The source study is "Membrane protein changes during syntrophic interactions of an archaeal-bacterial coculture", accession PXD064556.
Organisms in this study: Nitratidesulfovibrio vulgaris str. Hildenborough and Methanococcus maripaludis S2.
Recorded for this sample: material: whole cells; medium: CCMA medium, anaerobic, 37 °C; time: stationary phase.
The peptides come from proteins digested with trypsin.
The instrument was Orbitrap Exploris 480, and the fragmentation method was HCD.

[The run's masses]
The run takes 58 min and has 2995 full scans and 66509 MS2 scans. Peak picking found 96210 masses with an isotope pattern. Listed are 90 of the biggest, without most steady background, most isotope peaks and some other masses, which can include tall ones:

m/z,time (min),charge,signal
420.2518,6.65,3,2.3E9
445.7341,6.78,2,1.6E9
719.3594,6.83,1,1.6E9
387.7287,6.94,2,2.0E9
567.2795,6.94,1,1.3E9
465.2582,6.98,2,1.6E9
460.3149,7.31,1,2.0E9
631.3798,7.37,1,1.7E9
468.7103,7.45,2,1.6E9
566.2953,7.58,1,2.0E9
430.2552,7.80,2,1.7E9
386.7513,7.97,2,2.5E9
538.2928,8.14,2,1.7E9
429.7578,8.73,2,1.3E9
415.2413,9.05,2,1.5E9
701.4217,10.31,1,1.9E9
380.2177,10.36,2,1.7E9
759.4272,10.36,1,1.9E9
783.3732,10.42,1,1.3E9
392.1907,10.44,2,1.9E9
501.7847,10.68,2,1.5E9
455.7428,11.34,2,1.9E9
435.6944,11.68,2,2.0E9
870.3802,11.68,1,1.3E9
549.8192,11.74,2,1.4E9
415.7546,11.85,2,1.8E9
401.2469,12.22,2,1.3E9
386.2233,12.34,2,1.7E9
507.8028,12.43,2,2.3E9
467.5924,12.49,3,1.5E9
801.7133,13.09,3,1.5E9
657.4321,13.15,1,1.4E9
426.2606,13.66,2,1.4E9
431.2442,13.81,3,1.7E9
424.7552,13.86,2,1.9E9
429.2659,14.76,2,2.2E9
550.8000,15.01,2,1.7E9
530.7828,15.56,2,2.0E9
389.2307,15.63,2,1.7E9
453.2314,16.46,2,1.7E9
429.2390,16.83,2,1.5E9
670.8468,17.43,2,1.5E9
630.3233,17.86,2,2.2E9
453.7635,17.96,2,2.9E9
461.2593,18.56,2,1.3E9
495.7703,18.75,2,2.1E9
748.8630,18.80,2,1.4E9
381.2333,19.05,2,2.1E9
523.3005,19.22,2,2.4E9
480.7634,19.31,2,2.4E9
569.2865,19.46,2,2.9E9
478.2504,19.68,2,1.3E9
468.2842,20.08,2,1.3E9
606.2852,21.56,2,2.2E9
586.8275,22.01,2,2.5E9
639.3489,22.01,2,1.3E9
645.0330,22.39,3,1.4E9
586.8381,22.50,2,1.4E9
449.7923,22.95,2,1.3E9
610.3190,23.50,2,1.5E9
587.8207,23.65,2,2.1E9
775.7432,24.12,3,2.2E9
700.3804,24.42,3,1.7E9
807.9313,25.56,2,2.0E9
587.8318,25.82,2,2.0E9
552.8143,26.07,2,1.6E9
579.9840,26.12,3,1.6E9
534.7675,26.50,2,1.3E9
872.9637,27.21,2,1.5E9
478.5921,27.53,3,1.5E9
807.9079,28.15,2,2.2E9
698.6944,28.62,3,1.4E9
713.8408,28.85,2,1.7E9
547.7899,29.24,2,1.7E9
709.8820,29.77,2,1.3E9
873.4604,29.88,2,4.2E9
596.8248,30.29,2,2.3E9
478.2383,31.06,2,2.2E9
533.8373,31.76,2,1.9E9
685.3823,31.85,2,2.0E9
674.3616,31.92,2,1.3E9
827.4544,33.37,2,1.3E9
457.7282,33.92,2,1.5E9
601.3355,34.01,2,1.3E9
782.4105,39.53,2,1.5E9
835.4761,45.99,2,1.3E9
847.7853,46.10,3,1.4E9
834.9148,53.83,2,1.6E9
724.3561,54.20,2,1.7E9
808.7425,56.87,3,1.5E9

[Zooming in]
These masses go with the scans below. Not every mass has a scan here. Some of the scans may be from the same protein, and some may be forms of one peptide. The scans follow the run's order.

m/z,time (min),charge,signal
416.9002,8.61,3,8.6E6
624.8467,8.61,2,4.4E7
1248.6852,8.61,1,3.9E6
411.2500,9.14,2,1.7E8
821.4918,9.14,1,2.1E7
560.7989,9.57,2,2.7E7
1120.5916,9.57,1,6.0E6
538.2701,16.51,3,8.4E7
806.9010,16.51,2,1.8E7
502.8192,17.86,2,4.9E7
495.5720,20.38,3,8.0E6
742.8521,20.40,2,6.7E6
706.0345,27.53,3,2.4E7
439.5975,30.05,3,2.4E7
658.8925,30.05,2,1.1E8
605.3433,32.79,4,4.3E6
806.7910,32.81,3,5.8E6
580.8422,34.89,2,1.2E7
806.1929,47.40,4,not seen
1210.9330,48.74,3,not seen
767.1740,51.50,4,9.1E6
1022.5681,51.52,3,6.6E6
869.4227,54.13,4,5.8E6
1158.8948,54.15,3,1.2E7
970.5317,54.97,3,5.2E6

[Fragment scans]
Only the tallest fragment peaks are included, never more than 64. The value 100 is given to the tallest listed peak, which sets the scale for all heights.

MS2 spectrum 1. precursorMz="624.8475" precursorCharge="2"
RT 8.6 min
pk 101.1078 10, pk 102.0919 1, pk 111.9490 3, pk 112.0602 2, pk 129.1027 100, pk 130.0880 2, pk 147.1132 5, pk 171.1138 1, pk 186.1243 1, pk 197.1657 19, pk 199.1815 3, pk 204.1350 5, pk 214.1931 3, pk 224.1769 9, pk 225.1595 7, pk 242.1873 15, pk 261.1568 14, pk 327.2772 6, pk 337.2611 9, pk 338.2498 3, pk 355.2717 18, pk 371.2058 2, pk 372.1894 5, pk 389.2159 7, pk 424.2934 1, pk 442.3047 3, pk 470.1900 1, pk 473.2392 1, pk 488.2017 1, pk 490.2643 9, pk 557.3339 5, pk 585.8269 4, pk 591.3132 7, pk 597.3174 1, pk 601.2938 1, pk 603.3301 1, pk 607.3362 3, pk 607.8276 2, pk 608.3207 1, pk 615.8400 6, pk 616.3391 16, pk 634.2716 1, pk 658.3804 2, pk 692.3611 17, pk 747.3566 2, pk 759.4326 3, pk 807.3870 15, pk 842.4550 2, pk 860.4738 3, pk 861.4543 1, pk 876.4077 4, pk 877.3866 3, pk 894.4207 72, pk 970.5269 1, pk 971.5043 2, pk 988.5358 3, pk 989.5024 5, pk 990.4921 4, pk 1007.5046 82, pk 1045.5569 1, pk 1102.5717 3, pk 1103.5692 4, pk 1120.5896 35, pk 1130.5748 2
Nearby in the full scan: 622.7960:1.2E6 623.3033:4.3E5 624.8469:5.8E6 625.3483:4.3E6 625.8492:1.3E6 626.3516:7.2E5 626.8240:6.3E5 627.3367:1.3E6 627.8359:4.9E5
Rank 1: KLISDTTTQGGK [99%]
From: Small ribosomal subunit protein uS4 (rps4, Q6LXN0, Methanococcus maripaludis)
Identified fragments:
101.1078,a(1)
129.1027,y(1)-H2O
130.0880,y(1)-NH3
147.1132,y(1)
186.1243,y(2)-H2O
204.1350,y(2)
214.1931,a(2)
224.1769,b(2)-H2O
225.1595,b(2)-NH3
242.1873,b(2)
261.1568,y(3)
327.2772,a(3)
337.2611,b(3)-H2O
355.2717,b(3)
371.2058,y(4)-H2O
372.1894,y(4)-NH3
389.2159,y(4)
424.2934,b(4)-H2O
442.3047,b(4)
473.2392,y(5)-NH3
490.2643,y(5)
557.3339,b(5)
591.3132,y(6)
615.8400,precursor-H2O++
616.3391,precursor-NH3++
658.3804,b(6)
692.3611,y(7)
759.4326,b(7)
807.3870,y(8)
860.4738,b(8)
876.4077,y(9)-H2O
877.3866,y(9)-NH3
894.4207,y(9)
970.5269,b(9)-H2O
971.5043,b(9)-NH3
988.5358,b(9)
989.5024,y(10)-H2O
1007.5046,y(10)
1045.5569,b(10)
1102.5717,b(11)
1103.5692,y(11)-NH3
1120.5896,y(11)

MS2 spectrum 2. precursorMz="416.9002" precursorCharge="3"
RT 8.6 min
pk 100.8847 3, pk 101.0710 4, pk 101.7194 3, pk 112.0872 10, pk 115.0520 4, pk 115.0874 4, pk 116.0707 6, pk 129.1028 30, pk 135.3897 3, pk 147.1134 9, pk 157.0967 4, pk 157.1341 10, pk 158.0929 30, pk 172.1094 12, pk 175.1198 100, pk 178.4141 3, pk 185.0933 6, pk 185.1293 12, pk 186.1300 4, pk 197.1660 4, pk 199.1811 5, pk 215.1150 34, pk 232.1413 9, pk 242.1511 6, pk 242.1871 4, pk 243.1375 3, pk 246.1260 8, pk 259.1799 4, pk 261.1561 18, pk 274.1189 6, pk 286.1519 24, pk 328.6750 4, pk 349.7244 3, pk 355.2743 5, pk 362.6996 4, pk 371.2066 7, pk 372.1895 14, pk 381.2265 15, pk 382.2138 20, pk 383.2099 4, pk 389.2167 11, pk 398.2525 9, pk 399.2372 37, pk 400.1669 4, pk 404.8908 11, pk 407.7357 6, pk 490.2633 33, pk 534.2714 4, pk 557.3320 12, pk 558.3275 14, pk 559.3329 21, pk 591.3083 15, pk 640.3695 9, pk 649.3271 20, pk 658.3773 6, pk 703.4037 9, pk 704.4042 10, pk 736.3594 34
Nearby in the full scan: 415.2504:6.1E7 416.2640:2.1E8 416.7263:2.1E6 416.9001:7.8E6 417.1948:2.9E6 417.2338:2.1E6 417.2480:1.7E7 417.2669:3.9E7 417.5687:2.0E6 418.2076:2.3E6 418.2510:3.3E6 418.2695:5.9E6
Same neutral mass as scan 1, in a different charge state and at about the same time. Recurring here: scan 1's b(3), b(5), b(6), y(1), y(3), y(4), y(5) and y(6).
Rank 1: KLISDTTTQGGK [99%]
From: Small ribosomal subunit protein uS4 (rps4, Q6LXN0, Methanococcus maripaludis)
Identified fragments:
101.0710,immonium Q
129.1028,y(1)-H2O
147.1134,y(1)
242.1871,b(2)
261.1561,y(3)
355.2743,b(3)
371.2066,b(7)-H2O++
372.1895,y(4)-NH3
389.2167,y(4)
490.2633,y(5)
557.3320,b(5)
591.3083,y(6)
640.3695,b(6)-H2O
658.3773,b(6)

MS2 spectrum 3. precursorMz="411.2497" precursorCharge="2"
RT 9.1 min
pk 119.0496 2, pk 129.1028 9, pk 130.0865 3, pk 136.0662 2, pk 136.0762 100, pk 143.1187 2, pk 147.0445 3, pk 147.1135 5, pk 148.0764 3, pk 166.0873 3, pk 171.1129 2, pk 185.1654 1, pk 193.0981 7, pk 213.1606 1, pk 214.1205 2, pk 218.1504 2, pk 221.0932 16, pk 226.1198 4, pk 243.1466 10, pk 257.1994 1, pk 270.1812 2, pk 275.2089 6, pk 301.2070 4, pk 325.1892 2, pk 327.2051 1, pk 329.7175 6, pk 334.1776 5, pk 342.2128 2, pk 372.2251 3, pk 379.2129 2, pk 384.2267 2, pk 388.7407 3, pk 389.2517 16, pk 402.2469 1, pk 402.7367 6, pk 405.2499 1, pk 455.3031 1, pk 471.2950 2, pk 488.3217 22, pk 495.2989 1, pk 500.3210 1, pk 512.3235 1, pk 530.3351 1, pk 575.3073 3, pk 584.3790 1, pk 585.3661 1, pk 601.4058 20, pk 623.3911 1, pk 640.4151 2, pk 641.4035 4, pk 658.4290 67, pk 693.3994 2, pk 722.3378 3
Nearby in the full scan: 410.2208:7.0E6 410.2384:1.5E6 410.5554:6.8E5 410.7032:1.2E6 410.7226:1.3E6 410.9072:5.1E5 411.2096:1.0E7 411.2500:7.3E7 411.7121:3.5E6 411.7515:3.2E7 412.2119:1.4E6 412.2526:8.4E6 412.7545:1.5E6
Rank 1: YGLVNKK [99%]
From: Small ribosomal subunit protein uS4 (rps4, Q6LXN0, Methanococcus maripaludis)
Identified fragments:
129.1028,y(1)-H2O
130.0865,y(1)-NH3
136.0762,immonium Y
143.1187,int(GL-CO)
147.1135,y(1)
171.1129,int(GL)
185.1654,int(LV-CO)
193.0981,a(2)
213.1606,int(LV)
214.1205,int(VN)
221.0932,b(2)
243.1466,int(NK)
257.1994,y(2)-H2O
270.1812,int(GLV)
275.2089,y(2)
301.2070,y(5)++
327.2051,int(LVN)
329.7175,y(6)++
334.1776,b(3)
342.2128,int(VNK)
372.2251,y(3)-NH3
384.2267,int(GLVN)
389.2517,y(3)
402.2469,precursor-H2O++
402.7367,precursor-NH3++
455.3031,int(LVNK)
471.2950,y(4)-NH3
488.3217,y(4)
584.3790,y(5)-NH3
601.4058,y(5)
641.4035,y(6)-NH3
658.4290,y(6)

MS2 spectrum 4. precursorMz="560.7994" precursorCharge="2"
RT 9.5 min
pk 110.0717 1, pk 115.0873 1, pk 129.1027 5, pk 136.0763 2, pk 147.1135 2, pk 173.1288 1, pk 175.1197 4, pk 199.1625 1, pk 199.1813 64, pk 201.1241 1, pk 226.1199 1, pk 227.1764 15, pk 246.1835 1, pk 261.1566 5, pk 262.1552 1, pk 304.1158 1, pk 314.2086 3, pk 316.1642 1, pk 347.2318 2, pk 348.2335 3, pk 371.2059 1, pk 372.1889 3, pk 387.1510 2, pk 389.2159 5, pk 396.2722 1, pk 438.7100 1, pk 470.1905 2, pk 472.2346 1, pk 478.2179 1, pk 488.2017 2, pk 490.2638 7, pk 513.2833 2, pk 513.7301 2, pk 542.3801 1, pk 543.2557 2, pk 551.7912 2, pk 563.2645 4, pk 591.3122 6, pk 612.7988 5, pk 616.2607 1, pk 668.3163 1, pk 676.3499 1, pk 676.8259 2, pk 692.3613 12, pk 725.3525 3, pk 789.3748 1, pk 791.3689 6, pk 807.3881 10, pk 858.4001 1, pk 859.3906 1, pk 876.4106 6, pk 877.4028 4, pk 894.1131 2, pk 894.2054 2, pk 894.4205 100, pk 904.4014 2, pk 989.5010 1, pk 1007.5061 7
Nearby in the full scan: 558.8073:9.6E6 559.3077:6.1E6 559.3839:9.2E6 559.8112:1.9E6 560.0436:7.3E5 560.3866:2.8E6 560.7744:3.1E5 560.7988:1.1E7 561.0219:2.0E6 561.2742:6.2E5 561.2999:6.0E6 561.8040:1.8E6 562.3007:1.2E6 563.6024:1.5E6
Against scan 2, the neutral mass is about 128.09 Da lighter. Recurring here: scan 2's y(1), y(3), y(4), y(5) and y(6). Moved by the same mass: scan 2's b(3) to 227.1764 (b(2) here).
Rank 1: LISDTTTQGGK [99%]
From: Small ribosomal subunit protein uS4 (rps4, Q6LXN0, Methanococcus maripaludis)
Identified fragments:
129.1027,y(1)-H2O
147.1135,y(1)
173.1288,int(IS-CO)
199.1813,a(2)
201.1241,int(IS)
227.1764,b(2)
261.1566,y(3)
304.1158,int(SDT)
314.2086,b(3)
371.2059,y(4)-H2O
372.1889,y(4)-NH3
389.2159,y(4)
438.7100,y(9)-H2O++
490.2638,y(5)
551.7912,precursor-H2O++
591.3122,y(6)
692.3613,y(7)
789.3748,y(8)-H2O
807.3881,y(8)
876.4106,y(9)-H2O
894.4205,y(9)
989.5010,y(10)-H2O
1007.5061,y(10)

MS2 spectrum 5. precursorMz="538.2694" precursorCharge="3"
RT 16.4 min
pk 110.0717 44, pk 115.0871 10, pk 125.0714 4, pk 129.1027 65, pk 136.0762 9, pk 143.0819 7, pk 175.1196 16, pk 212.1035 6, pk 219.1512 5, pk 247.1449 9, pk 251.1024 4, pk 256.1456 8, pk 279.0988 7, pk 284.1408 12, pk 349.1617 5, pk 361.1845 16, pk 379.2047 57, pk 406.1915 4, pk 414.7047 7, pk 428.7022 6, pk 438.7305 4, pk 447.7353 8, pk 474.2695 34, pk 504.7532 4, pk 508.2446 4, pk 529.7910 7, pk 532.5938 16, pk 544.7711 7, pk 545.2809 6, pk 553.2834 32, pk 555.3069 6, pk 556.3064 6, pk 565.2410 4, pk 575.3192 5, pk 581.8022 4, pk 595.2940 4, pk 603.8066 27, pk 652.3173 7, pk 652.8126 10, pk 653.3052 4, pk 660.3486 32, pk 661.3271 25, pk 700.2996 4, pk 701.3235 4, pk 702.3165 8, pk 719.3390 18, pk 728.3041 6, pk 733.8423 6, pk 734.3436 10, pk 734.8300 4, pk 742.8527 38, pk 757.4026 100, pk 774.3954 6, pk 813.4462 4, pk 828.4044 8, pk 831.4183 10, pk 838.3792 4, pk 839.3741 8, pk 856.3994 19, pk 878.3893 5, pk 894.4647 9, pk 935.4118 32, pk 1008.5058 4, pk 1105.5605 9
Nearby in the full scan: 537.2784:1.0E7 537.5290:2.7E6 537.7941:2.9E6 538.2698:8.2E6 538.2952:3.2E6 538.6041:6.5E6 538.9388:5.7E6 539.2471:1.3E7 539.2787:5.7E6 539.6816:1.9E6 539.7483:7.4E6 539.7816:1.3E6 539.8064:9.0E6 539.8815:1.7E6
Rank 1: KYDTPNHPWIGER [99%]
From: Small ribosomal subunit protein uS4 (rps4, Q6LXN0, Methanococcus maripaludis)
Identified fragments:
110.0717,immonium H
136.0762,immonium Y
175.1196,y(1)
212.1035,int(PN)
251.1024,int(YD-CO)
256.1456,int(PW-CO)
279.0988,int(YD)
284.1408,int(PW)
349.1617,int(PNH)
361.1845,y(3)
379.2047,y(6)++
428.7022,b(7)++
438.7305,y(7)-H2O++
447.7353,y(7)++
474.2695,y(4)
504.7532,y(8)++
508.2446,b(4)
532.5938,precursor-NH3+++
544.7711,y(9)-NH3++
553.2834,y(9)++
595.2940,y(10)-NH3++
603.8066,y(10)++
652.3173,y(11)-H2O++
652.8126,y(11)-NH3++
660.3486,y(5)
661.3271,y(11)++
701.3235,b(6)-H2O
702.3165,b(6)-NH3
719.3390,b(6)
733.8423,y(12)-H2O++
734.3436,y(12)-NH3++
742.8527,y(12)++
757.4026,y(6)
828.4044,a(7)
839.3741,b(7)-NH3
856.3994,b(7)
894.4647,y(7)
1008.5058,y(8)
1105.5605,y(9)

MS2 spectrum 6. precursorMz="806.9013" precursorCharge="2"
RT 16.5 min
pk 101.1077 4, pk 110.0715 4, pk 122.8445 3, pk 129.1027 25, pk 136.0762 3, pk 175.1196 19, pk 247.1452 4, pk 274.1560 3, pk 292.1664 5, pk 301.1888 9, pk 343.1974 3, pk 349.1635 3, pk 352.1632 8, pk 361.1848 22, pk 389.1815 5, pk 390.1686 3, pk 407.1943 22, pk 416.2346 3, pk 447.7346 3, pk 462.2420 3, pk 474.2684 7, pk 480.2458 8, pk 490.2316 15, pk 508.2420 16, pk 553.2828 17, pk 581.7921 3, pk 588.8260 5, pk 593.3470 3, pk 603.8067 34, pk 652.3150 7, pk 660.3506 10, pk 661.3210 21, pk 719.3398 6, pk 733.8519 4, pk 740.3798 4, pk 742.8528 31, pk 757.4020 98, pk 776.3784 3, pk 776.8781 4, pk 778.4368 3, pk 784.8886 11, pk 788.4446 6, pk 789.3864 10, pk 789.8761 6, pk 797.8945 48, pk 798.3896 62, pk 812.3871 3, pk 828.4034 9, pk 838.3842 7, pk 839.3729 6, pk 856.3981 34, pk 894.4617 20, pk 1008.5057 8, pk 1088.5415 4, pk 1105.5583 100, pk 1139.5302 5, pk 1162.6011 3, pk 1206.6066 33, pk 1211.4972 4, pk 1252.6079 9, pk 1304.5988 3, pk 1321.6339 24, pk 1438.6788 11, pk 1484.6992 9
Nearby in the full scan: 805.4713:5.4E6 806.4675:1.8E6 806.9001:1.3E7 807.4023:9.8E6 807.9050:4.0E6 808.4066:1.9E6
Same neutral mass as scan 5, in a different charge state and at about the same time. Shared peaks include scan 5's y(7), y(7)++, y(8), y(9), y(9)++, y(10)++, y(11)++ and y(12)++.
Rank 1: KYDTPNHPWIGER [99%]
From: Small ribosomal subunit protein uS4 (rps4, Q6LXN0, Methanococcus maripaludis)
Identified fragments:
101.1077,a(1)
110.0715,immonium H
136.0762,immonium Y
175.1196,y(1)
274.1560,b(2)-H2O
292.1664,b(2)
349.1635,int(PNH)
361.1848,y(3)
389.1815,b(3)-H2O
390.1686,b(3)-NH3
407.1943,b(3)
447.7346,y(7)++
474.2684,y(4)
480.2458,a(4)
490.2316,b(4)-H2O
508.2420,b(4)
553.2828,y(9)++
603.8067,y(10)++
652.3150,y(11)-H2O++
660.3506,y(5)
661.3210,y(11)++
719.3398,b(6)
733.8519,y(12)-H2O++
740.3798,y(6)-NH3
742.8528,y(12)++
757.4020,y(6)
797.8945,precursor-H2O++
798.3896,precursor-NH3++
828.4034,a(7)
838.3842,b(7)-H2O
839.3729,b(7)-NH3
856.3981,b(7)
894.4617,y(7)
1008.5057,y(8)
1088.5415,y(9)-NH3
1105.5583,y(9)
1139.5302,b(9)
1206.6066,y(10)
1252.6079,b(10)
1304.5988,y(11)-NH3
1321.6339,y(11)
1438.6788,b(12)
1484.6992,y(12)

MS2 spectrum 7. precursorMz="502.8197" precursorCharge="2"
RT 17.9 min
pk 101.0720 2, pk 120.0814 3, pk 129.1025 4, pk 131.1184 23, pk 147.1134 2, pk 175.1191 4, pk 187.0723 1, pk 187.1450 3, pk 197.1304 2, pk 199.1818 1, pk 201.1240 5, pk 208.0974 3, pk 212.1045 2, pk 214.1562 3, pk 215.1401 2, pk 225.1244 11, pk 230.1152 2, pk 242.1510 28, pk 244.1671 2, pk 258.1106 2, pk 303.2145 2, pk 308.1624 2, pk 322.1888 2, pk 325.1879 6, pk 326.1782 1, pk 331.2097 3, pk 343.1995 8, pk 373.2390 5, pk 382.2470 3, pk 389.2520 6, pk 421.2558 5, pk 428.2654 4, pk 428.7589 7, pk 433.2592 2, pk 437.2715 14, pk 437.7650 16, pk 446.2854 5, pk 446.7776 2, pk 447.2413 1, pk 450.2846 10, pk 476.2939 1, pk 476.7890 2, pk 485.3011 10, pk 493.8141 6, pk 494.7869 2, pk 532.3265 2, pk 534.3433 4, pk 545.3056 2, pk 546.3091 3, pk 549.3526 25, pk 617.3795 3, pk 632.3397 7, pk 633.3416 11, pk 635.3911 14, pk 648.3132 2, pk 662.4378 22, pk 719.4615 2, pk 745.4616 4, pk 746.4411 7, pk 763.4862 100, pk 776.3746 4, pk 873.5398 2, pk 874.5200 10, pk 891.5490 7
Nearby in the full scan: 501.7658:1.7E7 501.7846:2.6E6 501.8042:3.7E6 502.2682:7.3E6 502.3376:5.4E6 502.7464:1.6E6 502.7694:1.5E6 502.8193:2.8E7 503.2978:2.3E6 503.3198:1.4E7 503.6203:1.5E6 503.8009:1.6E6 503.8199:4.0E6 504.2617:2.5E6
Rank 1: LQTIVFRK [99%]
From: Small ribosomal subunit protein uS4 (rps4, Q6LXN0, Methanococcus maripaludis)
Identified fragments:
101.0720,immonium Q
120.0814,immonium F
129.1025,y(1)-H2O
147.1134,y(1)
187.1450,int(TI-CO)
197.1304,int(TI-H2O)
212.1045,int(QT-H2O)
214.1562,a(2)
215.1401,int(TI)
225.1244,b(2)-NH3
230.1152,int(QT)
242.1510,b(2)
303.2145,y(2)
325.1879,b(3)-H2O
343.1995,b(3)
373.2390,y(6)-H2O++
382.2470,y(6)++
421.2558,b(7)-NH3++
433.2592,y(3)-NH3
437.2715,y(7)-H2O++
437.7650,y(7)-NH3++
450.2846,y(3)
493.8141,precursor-H2O++
532.3265,y(4)-NH3
549.3526,y(4)
662.4378,y(5)
763.4862,y(6)
873.5398,y(7)-H2O
874.5200,y(7)-NH3
891.5490,y(7)
Looks chimeric with: EGALSVDGVR (2+, m/z 501.76): y(1) 175.1191, b(2) 187.0723, b(3) 258.1106, y(3) 331.2097, y(5) 545.3056, y(6) 632.3397

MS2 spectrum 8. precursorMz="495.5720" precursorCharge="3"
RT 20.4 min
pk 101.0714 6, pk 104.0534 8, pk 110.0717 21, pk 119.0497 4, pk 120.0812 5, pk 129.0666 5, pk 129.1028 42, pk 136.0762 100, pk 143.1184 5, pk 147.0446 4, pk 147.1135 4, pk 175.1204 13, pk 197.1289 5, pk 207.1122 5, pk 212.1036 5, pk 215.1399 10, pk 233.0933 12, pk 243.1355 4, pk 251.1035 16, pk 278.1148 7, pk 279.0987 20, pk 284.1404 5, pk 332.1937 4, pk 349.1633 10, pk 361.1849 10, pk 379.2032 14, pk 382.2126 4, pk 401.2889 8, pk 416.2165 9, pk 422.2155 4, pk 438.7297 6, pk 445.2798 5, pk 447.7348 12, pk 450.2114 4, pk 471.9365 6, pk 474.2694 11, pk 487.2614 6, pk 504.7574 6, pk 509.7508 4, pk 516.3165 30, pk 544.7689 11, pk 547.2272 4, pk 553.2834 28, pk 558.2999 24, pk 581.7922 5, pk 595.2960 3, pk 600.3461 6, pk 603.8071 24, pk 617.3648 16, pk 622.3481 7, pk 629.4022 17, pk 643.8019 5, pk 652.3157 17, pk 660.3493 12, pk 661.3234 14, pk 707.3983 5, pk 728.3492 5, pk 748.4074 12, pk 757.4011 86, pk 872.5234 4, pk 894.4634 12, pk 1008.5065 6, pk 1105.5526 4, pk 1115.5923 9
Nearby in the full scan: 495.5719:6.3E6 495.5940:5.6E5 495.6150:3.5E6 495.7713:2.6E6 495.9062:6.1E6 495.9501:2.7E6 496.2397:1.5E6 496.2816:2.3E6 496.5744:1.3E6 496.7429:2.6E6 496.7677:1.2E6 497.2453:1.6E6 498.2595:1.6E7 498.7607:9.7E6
Compared with scan 5, this peptide measures about 128.09 Da lighter. The peaks in common include that scan's y(7), y(7)++, y(8), y(8)++, y(9), y(9)++, y(10)++ and y(11)++.
Rank 1: YDTPNHPWIGER [99%]
From: Small ribosomal subunit protein uS4 (rps4, Q6LXN0, Methanococcus maripaludis)
Identified fragments:
110.0717,immonium H
136.0762,immonium Y
175.1204,y(1)
212.1036,int(PN)
251.1035,a(2)
279.0987,b(2)
284.1404,int(PW)
349.1633,int(PNH)
361.1849,y(3)
379.2032,y(6)++
438.7297,y(7)-H2O++
447.7348,y(7)++
450.2114,int(TPNH)
474.2694,y(4)
504.7574,y(8)++
544.7689,y(9)-NH3++
553.2834,y(9)++
595.2960,y(10)-NH3++
603.8071,y(10)++
652.3157,y(11)-H2O++
660.3493,y(5)
661.3234,y(11)++
757.4011,y(6)
894.4634,y(7)
1008.5065,y(8)
1105.5526,y(9)

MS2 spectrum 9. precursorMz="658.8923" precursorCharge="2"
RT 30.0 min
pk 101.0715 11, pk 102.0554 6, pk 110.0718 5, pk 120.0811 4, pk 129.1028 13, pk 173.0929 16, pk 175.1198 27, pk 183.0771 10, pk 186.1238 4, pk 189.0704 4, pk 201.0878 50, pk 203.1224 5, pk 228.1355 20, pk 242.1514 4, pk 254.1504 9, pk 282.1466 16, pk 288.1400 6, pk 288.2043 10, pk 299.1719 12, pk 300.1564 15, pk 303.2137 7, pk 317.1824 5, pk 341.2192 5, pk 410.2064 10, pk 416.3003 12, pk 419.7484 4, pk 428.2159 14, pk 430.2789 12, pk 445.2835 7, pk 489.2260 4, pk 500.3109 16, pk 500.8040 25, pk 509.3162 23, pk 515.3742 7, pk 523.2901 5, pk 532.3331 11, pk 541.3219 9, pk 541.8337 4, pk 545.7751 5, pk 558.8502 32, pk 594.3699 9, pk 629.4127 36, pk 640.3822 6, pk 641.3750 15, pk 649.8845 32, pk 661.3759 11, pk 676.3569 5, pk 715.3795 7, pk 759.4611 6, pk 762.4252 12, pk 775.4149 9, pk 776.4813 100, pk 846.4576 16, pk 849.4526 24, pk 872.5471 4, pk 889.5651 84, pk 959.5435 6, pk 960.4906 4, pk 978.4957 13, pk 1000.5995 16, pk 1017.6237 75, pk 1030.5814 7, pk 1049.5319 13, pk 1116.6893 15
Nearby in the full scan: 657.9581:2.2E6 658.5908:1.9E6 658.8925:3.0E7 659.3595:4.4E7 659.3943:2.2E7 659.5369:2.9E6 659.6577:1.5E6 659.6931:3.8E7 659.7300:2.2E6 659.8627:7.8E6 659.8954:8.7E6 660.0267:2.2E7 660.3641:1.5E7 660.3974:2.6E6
Rank 1: EAVQLFNVLKR [99%]
From: Small ribosomal subunit protein uS4 (rps4, Q6LXN0, Methanococcus maripaludis)
Identified fragments:
101.0715,immonium Q
102.0554,a(1)
120.0811,immonium F
173.0929,a(2)
175.1198,y(1)
183.0771,b(2)-H2O
201.0878,b(2)
228.1355,int(VQ)
242.1514,int(QL)
282.1466,b(3)-H2O
299.1719,int(AVQ)
300.1564,b(3)
303.2137,y(2)
341.2192,int(VQL)
410.2064,b(4)-H2O
416.3003,y(3)
428.2159,b(4)
445.2835,y(7)++
500.8040,y(8)-NH3++
509.3162,y(8)++
515.3742,y(4)
523.2901,b(5)-H2O
558.8502,y(9)++
594.3699,y(10)++
629.4127,y(5)
649.8845,precursor-H2O++
759.4611,y(6)-NH3
776.4813,y(6)
872.5471,y(7)-NH3
889.5651,y(7)
1000.5995,y(8)-NH3
1017.6237,y(8)
1116.6893,y(9)
Looks chimeric with: VKTQAIQSAAESTEMLLR (3+, m/z 659.36): y(2) 288.2043, y(4) 532.3331, y(5) 661.3759, y(6) 762.4252, y(7) 849.4526, y(8) 978.4957, y(9) 1049.5319

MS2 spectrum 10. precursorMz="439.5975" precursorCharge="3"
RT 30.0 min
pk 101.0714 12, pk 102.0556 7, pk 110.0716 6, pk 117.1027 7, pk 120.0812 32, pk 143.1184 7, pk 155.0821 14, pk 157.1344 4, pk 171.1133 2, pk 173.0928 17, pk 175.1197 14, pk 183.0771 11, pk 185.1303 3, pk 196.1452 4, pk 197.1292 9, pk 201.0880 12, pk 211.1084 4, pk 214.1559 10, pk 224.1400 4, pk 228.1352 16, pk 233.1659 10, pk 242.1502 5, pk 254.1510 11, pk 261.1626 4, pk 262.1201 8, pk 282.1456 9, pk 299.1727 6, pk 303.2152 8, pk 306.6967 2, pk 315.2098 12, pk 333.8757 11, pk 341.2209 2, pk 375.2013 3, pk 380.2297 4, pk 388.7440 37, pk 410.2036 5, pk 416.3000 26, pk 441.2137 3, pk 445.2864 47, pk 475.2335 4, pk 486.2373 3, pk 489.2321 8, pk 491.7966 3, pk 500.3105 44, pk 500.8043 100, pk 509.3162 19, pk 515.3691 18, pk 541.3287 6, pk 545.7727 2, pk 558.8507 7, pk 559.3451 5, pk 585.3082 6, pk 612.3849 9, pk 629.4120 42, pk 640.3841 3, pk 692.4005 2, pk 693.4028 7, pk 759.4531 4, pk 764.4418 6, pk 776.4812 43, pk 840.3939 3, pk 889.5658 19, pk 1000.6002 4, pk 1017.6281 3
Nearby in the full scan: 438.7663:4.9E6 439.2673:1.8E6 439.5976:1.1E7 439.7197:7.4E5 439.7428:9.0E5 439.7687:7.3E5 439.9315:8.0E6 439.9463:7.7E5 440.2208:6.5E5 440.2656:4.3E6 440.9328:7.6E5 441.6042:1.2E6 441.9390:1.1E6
The same neutral mass as scan 9, in a different charge state and at about the same time. Recurring here: scan 9's y(4), y(5), y(6), y(7), y(7)++, y(8), y(8)++ and y(9)++.
Rank 1: EAVQLFNVLKR [99%]
From: Small ribosomal subunit protein uS4 (rps4, Q6LXN0, Methanococcus maripaludis)
Identified fragments:
101.0714,immonium Q
102.0556,a(1)
120.0812,immonium F
143.1184,int(AV-CO)
171.1133,int(AV)
173.0928,a(2)
175.1197,y(1)
183.0771,b(2)-H2O
201.0880,b(2)
214.1559,int(QL-CO)
228.1352,int(VQ)
233.1659,int(LF-CO)
242.1502,int(QL)
261.1626,int(LF)
262.1201,int(FN)
282.1456,b(3)-H2O
299.1727,int(AVQ)
303.2152,y(2)
306.6967,y(5)-NH3++
315.2098,y(5)++
341.2209,int(VQL)
375.2013,int(LFN)
380.2297,y(6)-NH3++
388.7440,y(6)++
410.2036,b(4)-H2O
416.3000,y(3)
445.2864,y(7)++
500.8043,y(8)-NH3++
509.3162,y(8)++
515.3691,y(4)
558.8507,y(9)++
612.3849,y(5)-NH3
629.4120,y(5)
759.4531,y(6)-NH3
776.4812,y(6)
889.5658,y(7)
1000.6002,y(8)-NH3
1017.6281,y(8)

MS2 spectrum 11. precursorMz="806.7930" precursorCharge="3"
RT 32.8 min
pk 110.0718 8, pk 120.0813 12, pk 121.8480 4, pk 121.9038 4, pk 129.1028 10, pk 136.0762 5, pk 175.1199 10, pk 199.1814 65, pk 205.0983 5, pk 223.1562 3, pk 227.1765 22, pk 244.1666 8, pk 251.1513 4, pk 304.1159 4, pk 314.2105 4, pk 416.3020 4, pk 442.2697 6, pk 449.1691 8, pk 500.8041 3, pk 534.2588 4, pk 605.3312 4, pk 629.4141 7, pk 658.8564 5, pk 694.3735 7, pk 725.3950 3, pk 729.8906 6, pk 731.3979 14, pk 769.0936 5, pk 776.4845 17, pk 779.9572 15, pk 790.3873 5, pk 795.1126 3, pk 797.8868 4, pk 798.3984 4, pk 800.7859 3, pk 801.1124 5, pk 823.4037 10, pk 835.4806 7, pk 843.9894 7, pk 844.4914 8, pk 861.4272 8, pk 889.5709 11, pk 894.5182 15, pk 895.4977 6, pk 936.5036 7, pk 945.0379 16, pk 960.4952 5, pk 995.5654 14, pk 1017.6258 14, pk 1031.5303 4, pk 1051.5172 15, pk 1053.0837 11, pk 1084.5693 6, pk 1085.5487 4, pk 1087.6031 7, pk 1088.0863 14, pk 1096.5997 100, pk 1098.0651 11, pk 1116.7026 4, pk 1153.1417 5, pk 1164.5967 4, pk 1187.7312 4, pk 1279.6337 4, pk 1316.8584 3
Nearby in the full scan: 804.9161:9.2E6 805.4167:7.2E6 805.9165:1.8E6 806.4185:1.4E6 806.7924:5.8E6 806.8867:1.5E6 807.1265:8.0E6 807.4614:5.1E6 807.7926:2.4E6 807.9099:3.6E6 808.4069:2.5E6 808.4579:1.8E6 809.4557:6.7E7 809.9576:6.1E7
Compared with scan 10, the neutral mass is about 1101.59 Da heavier. The peaks in common include scan 10's y(1), y(3), y(5), y(6), y(7) and y(8).
Rank 1: LISDTTTQGGKEAVQLFNVLKR [99%]
From: Small ribosomal subunit protein uS4 (rps4, Q6LXN0, Methanococcus maripaludis)
Identified fragments:
120.0813,immonium F
175.1199,y(1)
199.1814,a(2)
227.1765,b(2)
304.1159,int(SDT)
314.2105,b(3)
416.3020,y(3)
500.8041,y(8)-NH3++
629.4141,y(5)
731.3979,y(20)+++
769.0936,y(21)+++
776.4845,y(6)
779.9572,y(14)++
800.7859,precursor-H2O+++
801.1124,precursor-NH3+++
835.4806,y(15)-NH3++
843.9894,y(15)++
844.4914,y(15)++ isotope
889.5709,y(7)
894.5182,y(16)++
945.0379,y(17)++
995.5654,y(18)++
1017.6258,y(8)
1053.0837,y(19)++
1084.5693,b(11)-H2O
1085.5487,b(11)-NH3
1087.6031,y(20)-H2O++
1088.0863,y(20)-NH3++
1096.5997,y(20)++
1116.7026,y(9)
1153.1417,y(21)++
1187.7312,y(10)

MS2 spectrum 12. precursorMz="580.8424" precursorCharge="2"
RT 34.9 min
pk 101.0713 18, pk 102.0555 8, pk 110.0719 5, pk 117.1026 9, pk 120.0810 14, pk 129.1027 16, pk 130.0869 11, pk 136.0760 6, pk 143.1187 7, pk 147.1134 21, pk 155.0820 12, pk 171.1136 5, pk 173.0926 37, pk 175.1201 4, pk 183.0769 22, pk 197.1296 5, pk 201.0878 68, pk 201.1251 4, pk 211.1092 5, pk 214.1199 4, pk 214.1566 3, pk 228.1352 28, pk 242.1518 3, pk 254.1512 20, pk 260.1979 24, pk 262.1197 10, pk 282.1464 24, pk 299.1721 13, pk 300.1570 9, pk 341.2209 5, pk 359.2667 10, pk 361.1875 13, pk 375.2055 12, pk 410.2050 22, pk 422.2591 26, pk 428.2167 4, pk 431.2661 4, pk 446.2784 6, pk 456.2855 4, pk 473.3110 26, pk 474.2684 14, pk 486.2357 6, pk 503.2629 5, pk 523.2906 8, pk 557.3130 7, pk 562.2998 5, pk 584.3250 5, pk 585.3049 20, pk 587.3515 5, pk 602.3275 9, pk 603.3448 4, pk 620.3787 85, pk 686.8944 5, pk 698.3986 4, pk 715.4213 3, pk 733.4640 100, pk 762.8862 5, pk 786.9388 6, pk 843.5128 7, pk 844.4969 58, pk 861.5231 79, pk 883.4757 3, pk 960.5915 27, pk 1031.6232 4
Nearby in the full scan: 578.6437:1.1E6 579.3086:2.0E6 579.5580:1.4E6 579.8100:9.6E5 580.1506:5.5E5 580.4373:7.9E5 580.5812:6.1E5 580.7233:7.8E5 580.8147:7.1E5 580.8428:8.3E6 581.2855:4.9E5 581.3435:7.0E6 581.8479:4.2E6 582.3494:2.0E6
Compared with scan 9, the neutral mass is about 156.10 Da lighter. Shared peaks include that scan's b(2), b(3) and b(4). Moved by the same mass: scan 9's y(2) to 147.1134 (y(1) here), y(3) to 260.1979 (y(2) here), y(4) to 359.2667 (y(3) here), y(5) to 473.3110 (y(4) here), y(6) to 620.3787 (y(5) here).
Rank 1: EAVQLFNVLK [99%]
From: Small ribosomal subunit protein uS4 (rps4, Q6LXN0, Methanococcus maripaludis)
Identified fragments:
101.0713,immonium Q
102.0555,a(1)
120.0810,immonium F
129.1027,y(1)-H2O
130.0869,y(1)-NH3
143.1187,int(AV-CO)
147.1134,y(1)
171.1136,int(AV)
173.0926,a(2)
183.0769,b(2)-H2O
201.0878,b(2)
214.1199,int(NV)
214.1566,int(QL-CO)
228.1352,int(VQ)
242.1518,int(QL)
260.1979,y(2)
262.1197,int(FN)
282.1464,b(3)-H2O
299.1721,int(AVQ)
300.1570,b(3)
341.2209,int(VQL)
359.2667,y(3)
361.1875,int(FNV)
375.2055,int(LFN)
410.2050,b(4)-H2O
428.2167,b(4)
431.2661,y(7)++
456.2855,y(4)-NH3
473.3110,y(4)
503.2629,int(QLFN)
523.2906,b(5)-H2O
620.3787,y(5)
733.4640,y(6)
844.4969,y(7)-NH3
861.5231,y(7)
883.4757,b(8)-H2O
960.5915,y(8)
1031.6232,y(9)

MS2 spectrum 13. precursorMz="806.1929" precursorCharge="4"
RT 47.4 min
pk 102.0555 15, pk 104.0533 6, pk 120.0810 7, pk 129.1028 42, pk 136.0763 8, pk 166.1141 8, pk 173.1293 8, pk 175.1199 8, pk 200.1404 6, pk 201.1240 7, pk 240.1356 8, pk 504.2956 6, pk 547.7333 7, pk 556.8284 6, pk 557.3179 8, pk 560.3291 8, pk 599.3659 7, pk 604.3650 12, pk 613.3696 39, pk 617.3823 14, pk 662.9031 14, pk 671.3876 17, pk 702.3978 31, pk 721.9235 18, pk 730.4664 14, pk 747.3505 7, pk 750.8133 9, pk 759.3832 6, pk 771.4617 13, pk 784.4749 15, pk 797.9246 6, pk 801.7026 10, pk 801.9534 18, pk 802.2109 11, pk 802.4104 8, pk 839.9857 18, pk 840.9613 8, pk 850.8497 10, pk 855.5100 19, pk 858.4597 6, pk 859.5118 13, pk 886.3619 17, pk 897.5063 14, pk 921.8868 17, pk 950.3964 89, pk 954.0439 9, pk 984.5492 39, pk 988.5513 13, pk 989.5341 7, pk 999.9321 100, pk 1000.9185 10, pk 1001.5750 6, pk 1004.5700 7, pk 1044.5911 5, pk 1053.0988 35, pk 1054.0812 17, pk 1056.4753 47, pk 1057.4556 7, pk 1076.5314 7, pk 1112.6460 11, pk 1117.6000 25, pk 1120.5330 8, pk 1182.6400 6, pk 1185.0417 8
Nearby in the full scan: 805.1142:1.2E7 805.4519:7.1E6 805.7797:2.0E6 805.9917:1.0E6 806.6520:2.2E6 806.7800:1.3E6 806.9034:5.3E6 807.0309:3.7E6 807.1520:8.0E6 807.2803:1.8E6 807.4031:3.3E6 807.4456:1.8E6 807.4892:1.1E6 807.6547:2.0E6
Rank 1: RYAILIEEEPTLDHVLSLNIESILERR [90%]
From: Small ribosomal subunit protein uS4 (rps4, Q6LXN0, Methanococcus maripaludis)
Identified fragments:
102.0555,immonium E
136.0763,immonium Y
166.1141,y(2)++
175.1199,y(1)
504.2956,b(4)
560.3291,y(14)+++
599.3659,b(5)-H2O
617.3823,b(5)
702.3978,y(18)+++
721.9235,y(12)++
730.4664,b(6)
771.4617,y(13)++
801.7026,precursor-H2O++++
801.9534,precursor-NH3++++
802.2109,precursor-NH3++++ isotope
839.9857,y(14)++
859.5118,b(7)
897.5063,y(15)++
954.0439,y(16)++
988.5513,b(8)
1004.5700,y(17)++
1044.5911,y(18)-NH3++
1053.0988,y(18)++
1117.6000,b(9)

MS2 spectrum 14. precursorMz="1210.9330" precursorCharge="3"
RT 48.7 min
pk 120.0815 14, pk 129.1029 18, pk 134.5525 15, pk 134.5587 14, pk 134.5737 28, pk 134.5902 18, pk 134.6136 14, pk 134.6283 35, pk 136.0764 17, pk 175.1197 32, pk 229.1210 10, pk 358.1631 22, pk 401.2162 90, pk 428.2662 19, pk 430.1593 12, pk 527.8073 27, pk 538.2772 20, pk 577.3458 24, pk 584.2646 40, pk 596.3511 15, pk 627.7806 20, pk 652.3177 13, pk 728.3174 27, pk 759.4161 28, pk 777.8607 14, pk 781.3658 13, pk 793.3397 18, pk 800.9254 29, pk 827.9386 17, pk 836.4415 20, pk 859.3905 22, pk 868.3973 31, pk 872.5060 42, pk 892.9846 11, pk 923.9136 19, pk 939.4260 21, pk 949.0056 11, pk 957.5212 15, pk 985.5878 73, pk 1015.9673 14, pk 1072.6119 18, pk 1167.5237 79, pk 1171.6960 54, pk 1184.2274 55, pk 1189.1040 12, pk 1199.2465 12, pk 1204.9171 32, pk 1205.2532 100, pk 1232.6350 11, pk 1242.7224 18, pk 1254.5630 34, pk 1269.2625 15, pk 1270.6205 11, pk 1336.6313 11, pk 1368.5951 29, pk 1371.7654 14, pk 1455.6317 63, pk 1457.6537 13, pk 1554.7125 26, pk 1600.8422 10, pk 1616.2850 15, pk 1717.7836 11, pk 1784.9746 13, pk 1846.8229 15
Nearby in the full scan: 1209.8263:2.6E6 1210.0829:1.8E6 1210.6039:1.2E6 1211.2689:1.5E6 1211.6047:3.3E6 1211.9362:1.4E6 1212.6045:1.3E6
Rank 1: RVTAPAYLISVAENDAIEYVSNSPMASENHPER [99%]
From: Small ribosomal subunit protein uS4 (rps4, Q6LXN0, Methanococcus maripaludis)
Identified fragments:
136.0764,immonium Y
175.1197,y(1)
401.2162,y(3)
428.2662,b(4)
430.1593,int(AEND)
527.8073,b(10)-H2O++
538.2772,y(4)
577.3458,b(11)-H2O++
584.2646,y(10)++
596.3511,b(6)
627.7806,y(11)++
652.3177,y(5)
728.3174,y(13)++
759.4161,b(7)
777.8607,y(14)++
781.3658,y(6)
800.9254,b(15)++
827.9386,b(16)-NH3++
836.4415,b(16)++
859.3905,y(15)++
868.3973,y(7)
872.5060,b(8)
892.9846,b(17)++
923.9136,y(16)++
939.4260,y(8)
949.0056,b(18)-NH3++
985.5878,b(9)
1015.9673,y(18)++
1072.6119,b(10)
1167.5237,y(10)
1171.6960,b(11)
1189.1040,b(22)++
1204.9171,precursor-H2O+++
1205.2532,precursor-NH3+++
1232.6350,b(23)++
1242.7224,b(12)
1254.5630,y(11)
1368.5951,y(12)
1371.7654,b(13)
1455.6317,y(13)
1554.7125,y(14)
1600.8422,b(15)
1717.7836,y(15)
1784.9746,b(17)
1846.8229,y(16)

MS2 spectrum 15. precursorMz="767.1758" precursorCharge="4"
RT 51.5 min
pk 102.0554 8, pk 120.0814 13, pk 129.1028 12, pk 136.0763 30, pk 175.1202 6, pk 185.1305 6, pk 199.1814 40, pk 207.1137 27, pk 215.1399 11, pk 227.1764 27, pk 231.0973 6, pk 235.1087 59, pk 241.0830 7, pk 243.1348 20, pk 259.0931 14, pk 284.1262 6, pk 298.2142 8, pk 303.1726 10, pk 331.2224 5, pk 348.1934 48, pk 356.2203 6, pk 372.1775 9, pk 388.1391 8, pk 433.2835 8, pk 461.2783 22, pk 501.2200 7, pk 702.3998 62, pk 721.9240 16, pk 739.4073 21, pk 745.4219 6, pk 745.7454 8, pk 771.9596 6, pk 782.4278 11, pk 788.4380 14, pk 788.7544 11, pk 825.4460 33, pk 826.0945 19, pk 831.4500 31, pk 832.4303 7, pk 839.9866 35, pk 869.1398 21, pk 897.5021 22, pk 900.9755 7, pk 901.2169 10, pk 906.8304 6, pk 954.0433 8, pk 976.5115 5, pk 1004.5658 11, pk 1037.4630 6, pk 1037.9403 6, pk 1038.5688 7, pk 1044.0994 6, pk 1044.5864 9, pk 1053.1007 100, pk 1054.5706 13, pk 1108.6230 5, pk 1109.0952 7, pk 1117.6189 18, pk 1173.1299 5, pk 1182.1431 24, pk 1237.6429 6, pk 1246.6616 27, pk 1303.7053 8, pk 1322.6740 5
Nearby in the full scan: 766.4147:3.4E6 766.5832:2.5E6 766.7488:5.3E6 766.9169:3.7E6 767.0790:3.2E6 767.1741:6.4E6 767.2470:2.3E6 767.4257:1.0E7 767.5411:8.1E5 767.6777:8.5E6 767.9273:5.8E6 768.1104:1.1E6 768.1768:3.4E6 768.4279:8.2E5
Against scan 13, the neutral mass is about 156.07 Da lighter. The peaks in common include scan 13's y(1), y(12)++, y(14)++, y(15)++, y(16)++, y(17)++, y(18)++ and y(18)+++.
Rank 1: YAILIEEEPTLDHVLSLNIESILERR [99%]
From: Small ribosomal subunit protein uS4 (rps4, Q6LXN0, Methanococcus maripaludis)
Identified fragments:
102.0554,immonium E
136.0763,immonium Y
175.1202,y(1)
185.1305,int(AI)
199.1814,int(IL-CO)
207.1137,a(2)
215.1399,int(TL)
227.1764,int(IL)
231.0973,int(EE-CO)
235.1087,b(2)
241.0830,int(EE-H2O)
243.1348,int(IE)
259.0931,int(EE)
298.2142,int(AIL)
331.2224,y(2)
348.1934,b(3)
356.2203,int(LIE)
372.1775,int(IEE)
388.1391,int(EEE)
433.2835,a(4)
461.2783,b(4)
501.2200,int(IEEE)
702.3998,y(18)+++
721.9240,y(12)++
745.4219,y(19)+++
788.4380,y(20)+++
831.4500,y(21)+++
839.9866,y(14)++
869.1398,y(22)+++
897.5021,y(15)++
906.8304,y(23)+++
954.0433,y(16)++
1004.5658,y(17)++
1044.0994,y(18)-H2O++
1044.5864,y(18)-NH3++
1053.1007,y(18)++
1108.6230,y(19)-H2O++
1109.0952,y(19)-NH3++
1117.6189,y(19)++
1173.1299,y(20)-H2O++
1182.1431,y(20)++
1237.6429,y(21)-H2O++
1246.6616,y(21)++
1303.7053,b(23)++

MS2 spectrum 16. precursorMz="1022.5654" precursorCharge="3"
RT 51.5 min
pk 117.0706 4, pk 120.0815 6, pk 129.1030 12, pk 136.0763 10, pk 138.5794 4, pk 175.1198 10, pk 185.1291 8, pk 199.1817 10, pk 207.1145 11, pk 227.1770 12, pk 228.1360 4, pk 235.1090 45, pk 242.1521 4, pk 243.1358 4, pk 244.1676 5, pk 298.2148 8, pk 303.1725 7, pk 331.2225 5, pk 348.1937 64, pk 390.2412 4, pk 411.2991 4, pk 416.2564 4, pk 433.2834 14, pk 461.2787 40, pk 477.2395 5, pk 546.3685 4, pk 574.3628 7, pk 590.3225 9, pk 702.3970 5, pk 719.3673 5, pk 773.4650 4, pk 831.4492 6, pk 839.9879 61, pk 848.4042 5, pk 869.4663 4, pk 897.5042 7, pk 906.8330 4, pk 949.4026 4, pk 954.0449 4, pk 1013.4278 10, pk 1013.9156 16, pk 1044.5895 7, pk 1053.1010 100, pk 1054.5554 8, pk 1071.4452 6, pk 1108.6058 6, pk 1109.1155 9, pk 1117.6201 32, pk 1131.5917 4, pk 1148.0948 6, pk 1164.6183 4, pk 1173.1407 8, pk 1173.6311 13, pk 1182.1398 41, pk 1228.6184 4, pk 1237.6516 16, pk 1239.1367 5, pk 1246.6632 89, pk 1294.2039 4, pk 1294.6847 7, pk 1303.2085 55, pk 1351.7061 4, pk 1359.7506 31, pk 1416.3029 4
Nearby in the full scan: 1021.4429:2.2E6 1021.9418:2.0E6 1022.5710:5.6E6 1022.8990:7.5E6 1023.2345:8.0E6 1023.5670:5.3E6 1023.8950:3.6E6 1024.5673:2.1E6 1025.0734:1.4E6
Same neutral mass as scan 15, at another charge and at about the same time. Shared peaks include scan 15's y(14)++, y(15)++, y(16)++, y(18)++, y(19)++, y(20)++, y(21)++ and y(23)+++.
Rank 1: YAILIEEEPTLDHVLSLNIESILERR [99%]
From: Small ribosomal subunit protein uS4 (rps4, Q6LXN0, Methanococcus maripaludis)
Identified fragments:
136.0763,immonium Y
175.1198,y(1)
185.1291,int(AI)
199.1817,int(IL-CO)
207.1145,a(2)
227.1770,int(IL)
228.1360,int(LN)
235.1090,b(2)
243.1358,int(IE)
298.2148,int(AIL)
331.2225,y(2)
348.1937,b(3)
411.2991,int(AILI)
433.2834,a(4)
461.2787,b(4)
546.3685,a(5)
574.3628,b(5)
773.4650,y(6)
839.9879,y(14)++
897.5042,y(15)++
906.8330,y(23)+++
954.0449,y(16)++
1044.5895,y(18)-NH3++
1053.1010,y(18)++
1108.6058,y(19)-H2O++
1109.1155,y(19)-NH3++
1117.6201,y(19)++
1173.1407,y(20)-H2O++
1173.6311,y(20)-NH3++
1182.1398,y(20)++
1237.6516,y(21)-H2O++
1246.6632,y(21)++
1294.2039,y(22)-H2O++
1303.2085,y(22)++
1359.7506,y(23)++
1416.3029,y(24)++

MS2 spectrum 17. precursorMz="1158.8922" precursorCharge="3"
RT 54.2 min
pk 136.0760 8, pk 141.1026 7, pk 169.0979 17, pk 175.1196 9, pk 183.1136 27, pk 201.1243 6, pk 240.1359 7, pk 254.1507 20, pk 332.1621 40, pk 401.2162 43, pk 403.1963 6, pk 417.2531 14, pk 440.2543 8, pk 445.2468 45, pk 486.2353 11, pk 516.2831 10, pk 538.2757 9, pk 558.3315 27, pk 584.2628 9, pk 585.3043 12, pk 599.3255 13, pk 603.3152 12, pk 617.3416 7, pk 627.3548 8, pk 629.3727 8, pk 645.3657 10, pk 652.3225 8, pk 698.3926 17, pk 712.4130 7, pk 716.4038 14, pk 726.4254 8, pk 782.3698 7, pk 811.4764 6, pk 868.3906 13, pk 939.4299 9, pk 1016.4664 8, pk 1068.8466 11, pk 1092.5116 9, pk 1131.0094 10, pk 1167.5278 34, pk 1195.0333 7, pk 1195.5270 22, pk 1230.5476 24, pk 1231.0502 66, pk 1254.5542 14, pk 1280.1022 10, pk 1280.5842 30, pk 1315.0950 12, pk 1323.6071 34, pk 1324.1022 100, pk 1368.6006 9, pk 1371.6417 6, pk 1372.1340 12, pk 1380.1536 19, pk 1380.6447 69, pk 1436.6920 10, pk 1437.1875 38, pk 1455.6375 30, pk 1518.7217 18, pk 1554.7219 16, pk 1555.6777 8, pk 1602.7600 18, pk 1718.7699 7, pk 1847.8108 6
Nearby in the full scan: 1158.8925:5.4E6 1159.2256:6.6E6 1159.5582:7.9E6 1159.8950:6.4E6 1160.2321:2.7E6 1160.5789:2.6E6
Against scan 14, this peptide measures about 156.12 Da lighter. The peaks in common include scan 14's y(7), y(8), y(10), y(10)++, y(11), y(12), y(13) and y(14).
Rank 1: VTAPAYLISVAENDAIEYVSNSPMASENHPER [99%]
From: Small ribosomal subunit protein uS4 (rps4, Q6LXN0, Methanococcus maripaludis)
Identified fragments:
136.0760,immonium Y
175.1196,y(1)
183.1136,b(2)-H2O
201.1243,b(2)
240.1359,int(APA)
254.1507,b(3)-H2O
332.1621,int(PAY)
401.2162,y(3)
440.2543,b(5)
445.2468,int(PAYL)
538.2757,y(4)
558.3315,int(PAYLI)
584.2628,y(10)++
585.3043,b(6)-H2O
603.3152,b(6)
645.3657,int(PAYLIS)
652.3225,y(5)
698.3926,b(7)-H2O
716.4038,b(7)
811.4764,b(8)-H2O
868.3906,y(7)
939.4299,y(8)
1167.5278,y(10)
1195.0333,y(21)++
1230.5476,y(22)++
1231.0502,y(22)++ isotope
1254.5542,y(11)
1280.1022,y(23)++
1315.0950,y(24)-NH3++
1323.6071,y(24)++
1324.1022,y(24)++ isotope
1368.6006,y(12)
1371.6417,y(25)-NH3++
1372.1340,y(25)-NH3++ isotope
1380.1536,y(25)++
1436.6920,y(26)++
1455.6375,y(13)
1554.7219,y(14)

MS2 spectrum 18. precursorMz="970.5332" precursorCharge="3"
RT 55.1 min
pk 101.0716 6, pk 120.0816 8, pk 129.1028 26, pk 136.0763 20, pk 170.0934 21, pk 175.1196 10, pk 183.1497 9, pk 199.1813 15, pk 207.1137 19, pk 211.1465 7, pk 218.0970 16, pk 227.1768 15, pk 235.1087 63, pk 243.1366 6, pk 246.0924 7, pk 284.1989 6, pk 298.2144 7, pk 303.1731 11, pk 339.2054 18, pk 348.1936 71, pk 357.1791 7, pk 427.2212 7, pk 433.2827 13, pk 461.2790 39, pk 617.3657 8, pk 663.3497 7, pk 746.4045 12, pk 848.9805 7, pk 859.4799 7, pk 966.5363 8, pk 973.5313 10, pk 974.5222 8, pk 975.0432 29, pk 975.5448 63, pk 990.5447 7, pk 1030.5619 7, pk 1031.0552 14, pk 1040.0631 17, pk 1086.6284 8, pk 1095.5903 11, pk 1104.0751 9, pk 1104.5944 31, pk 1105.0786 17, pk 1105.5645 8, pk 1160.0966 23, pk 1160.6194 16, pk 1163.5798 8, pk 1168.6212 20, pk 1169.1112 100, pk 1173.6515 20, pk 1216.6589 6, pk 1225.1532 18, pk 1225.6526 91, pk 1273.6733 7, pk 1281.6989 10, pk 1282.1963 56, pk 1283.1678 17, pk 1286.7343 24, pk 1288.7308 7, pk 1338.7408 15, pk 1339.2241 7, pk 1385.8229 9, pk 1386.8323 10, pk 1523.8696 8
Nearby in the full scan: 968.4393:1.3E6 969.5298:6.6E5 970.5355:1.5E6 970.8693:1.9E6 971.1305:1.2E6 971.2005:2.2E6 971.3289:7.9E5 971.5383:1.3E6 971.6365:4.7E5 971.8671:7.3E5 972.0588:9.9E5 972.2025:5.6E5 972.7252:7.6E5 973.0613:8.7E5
Against scan 15, the neutral mass is about 156.10 Da lighter. The peaks in common include scan 15's b(2), b(3), b(4) and y(1). Shifted by that mass, divided by the ion's charge: that scan's y(18)++ to 975.0432 (y(17)++ here), y(20)++ to 1104.0751 (y(19)++ here), y(21)++ to 1168.6212 (y(20)++ here).
Rank 1: YAILIEEEPTLDHVLSLNIESILER [99%]
From: Small ribosomal subunit protein uS4 (rps4, Q6LXN0, Methanococcus maripaludis)
Identified fragments:
136.0763,immonium Y
175.1196,y(1)
207.1137,a(2)
235.1087,b(2)
298.2144,int(AIL)
348.1936,b(3)
357.1791,int(NIE)
427.2212,int(PTLD)
433.2827,a(4)
461.2790,b(4)
617.3657,y(5)
663.3497,int(PTLDHV)
746.4045,y(6)
859.4799,y(7)
966.5363,y(17)-NH3++
973.5313,y(8)
975.0432,y(17)++
975.5448,y(17)++ isotope
1030.5619,y(18)-H2O++
1031.0552,y(18)-NH3++
1086.6284,y(9)
1104.0751,y(19)++
1160.0966,y(20)-NH3++
1168.6212,y(20)++
1173.6515,y(10)
1225.1532,y(21)++
1281.6989,y(22)++
1286.7343,y(11)
1385.8229,y(12)
1386.8323,y(12) isotope

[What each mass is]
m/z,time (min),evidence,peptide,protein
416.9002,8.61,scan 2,KLISDTTTQGGK,rps4
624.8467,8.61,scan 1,KLISDTTTQGGK,rps4
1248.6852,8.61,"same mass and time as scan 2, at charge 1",KLISDTTTQGGK,rps4
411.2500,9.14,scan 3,YGLVNKK,rps4
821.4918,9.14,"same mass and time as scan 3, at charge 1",YGLVNKK,rps4
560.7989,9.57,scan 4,LISDTTTQGGK,rps4
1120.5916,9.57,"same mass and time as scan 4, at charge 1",LISDTTTQGGK,rps4
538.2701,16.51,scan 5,KYDTPNHPWIGER,rps4
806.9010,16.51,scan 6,KYDTPNHPWIGER,rps4
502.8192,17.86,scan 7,LQTIVFRK,rps4
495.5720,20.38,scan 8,YDTPNHPWIGER,rps4
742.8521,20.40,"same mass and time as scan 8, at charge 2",YDTPNHPWIGER,rps4
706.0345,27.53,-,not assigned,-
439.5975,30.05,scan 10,EAVQLFNVLKR,rps4
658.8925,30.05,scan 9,EAVQLFNVLKR,rps4
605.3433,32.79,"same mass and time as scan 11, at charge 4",LISDTTTQGGKEAVQLFNVLKR,rps4
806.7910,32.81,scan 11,LISDTTTQGGKEAVQLFNVLKR,rps4
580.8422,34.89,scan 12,EAVQLFNVLK,rps4
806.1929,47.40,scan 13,RYAILIEEEPTLDHVLSLNIESILERR,rps4
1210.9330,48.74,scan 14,RVTAPAYLISVAENDAIEYVSNSPMASENHPER,rps4
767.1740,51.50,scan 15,YAILIEEEPTLDHVLSLNIESILERR,rps4
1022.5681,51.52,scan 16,YAILIEEEPTLDHVLSLNIESILERR,rps4
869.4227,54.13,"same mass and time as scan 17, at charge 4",VTAPAYLISVAENDAIEYVSNSPMASENHPER,rps4
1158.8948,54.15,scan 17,VTAPAYLISVAENDAIEYVSNSPMASENHPER,rps4
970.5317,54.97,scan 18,YAILIEEEPTLDHVLSLNIESILER,rps4

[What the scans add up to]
- Scans 1, 2, 3, 4, 5, 6, 7, 8, 9, 10, 11, 12, 13, 14, 15, 16, 17 and 18: 14 peptides of Small ribosomal subunit protein uS4 (rps4, Q6LXN0, Methanococcus maripaludis). These scans cover residues 10-22, 33-39, 57-113 and 137-169 of its 178 residues.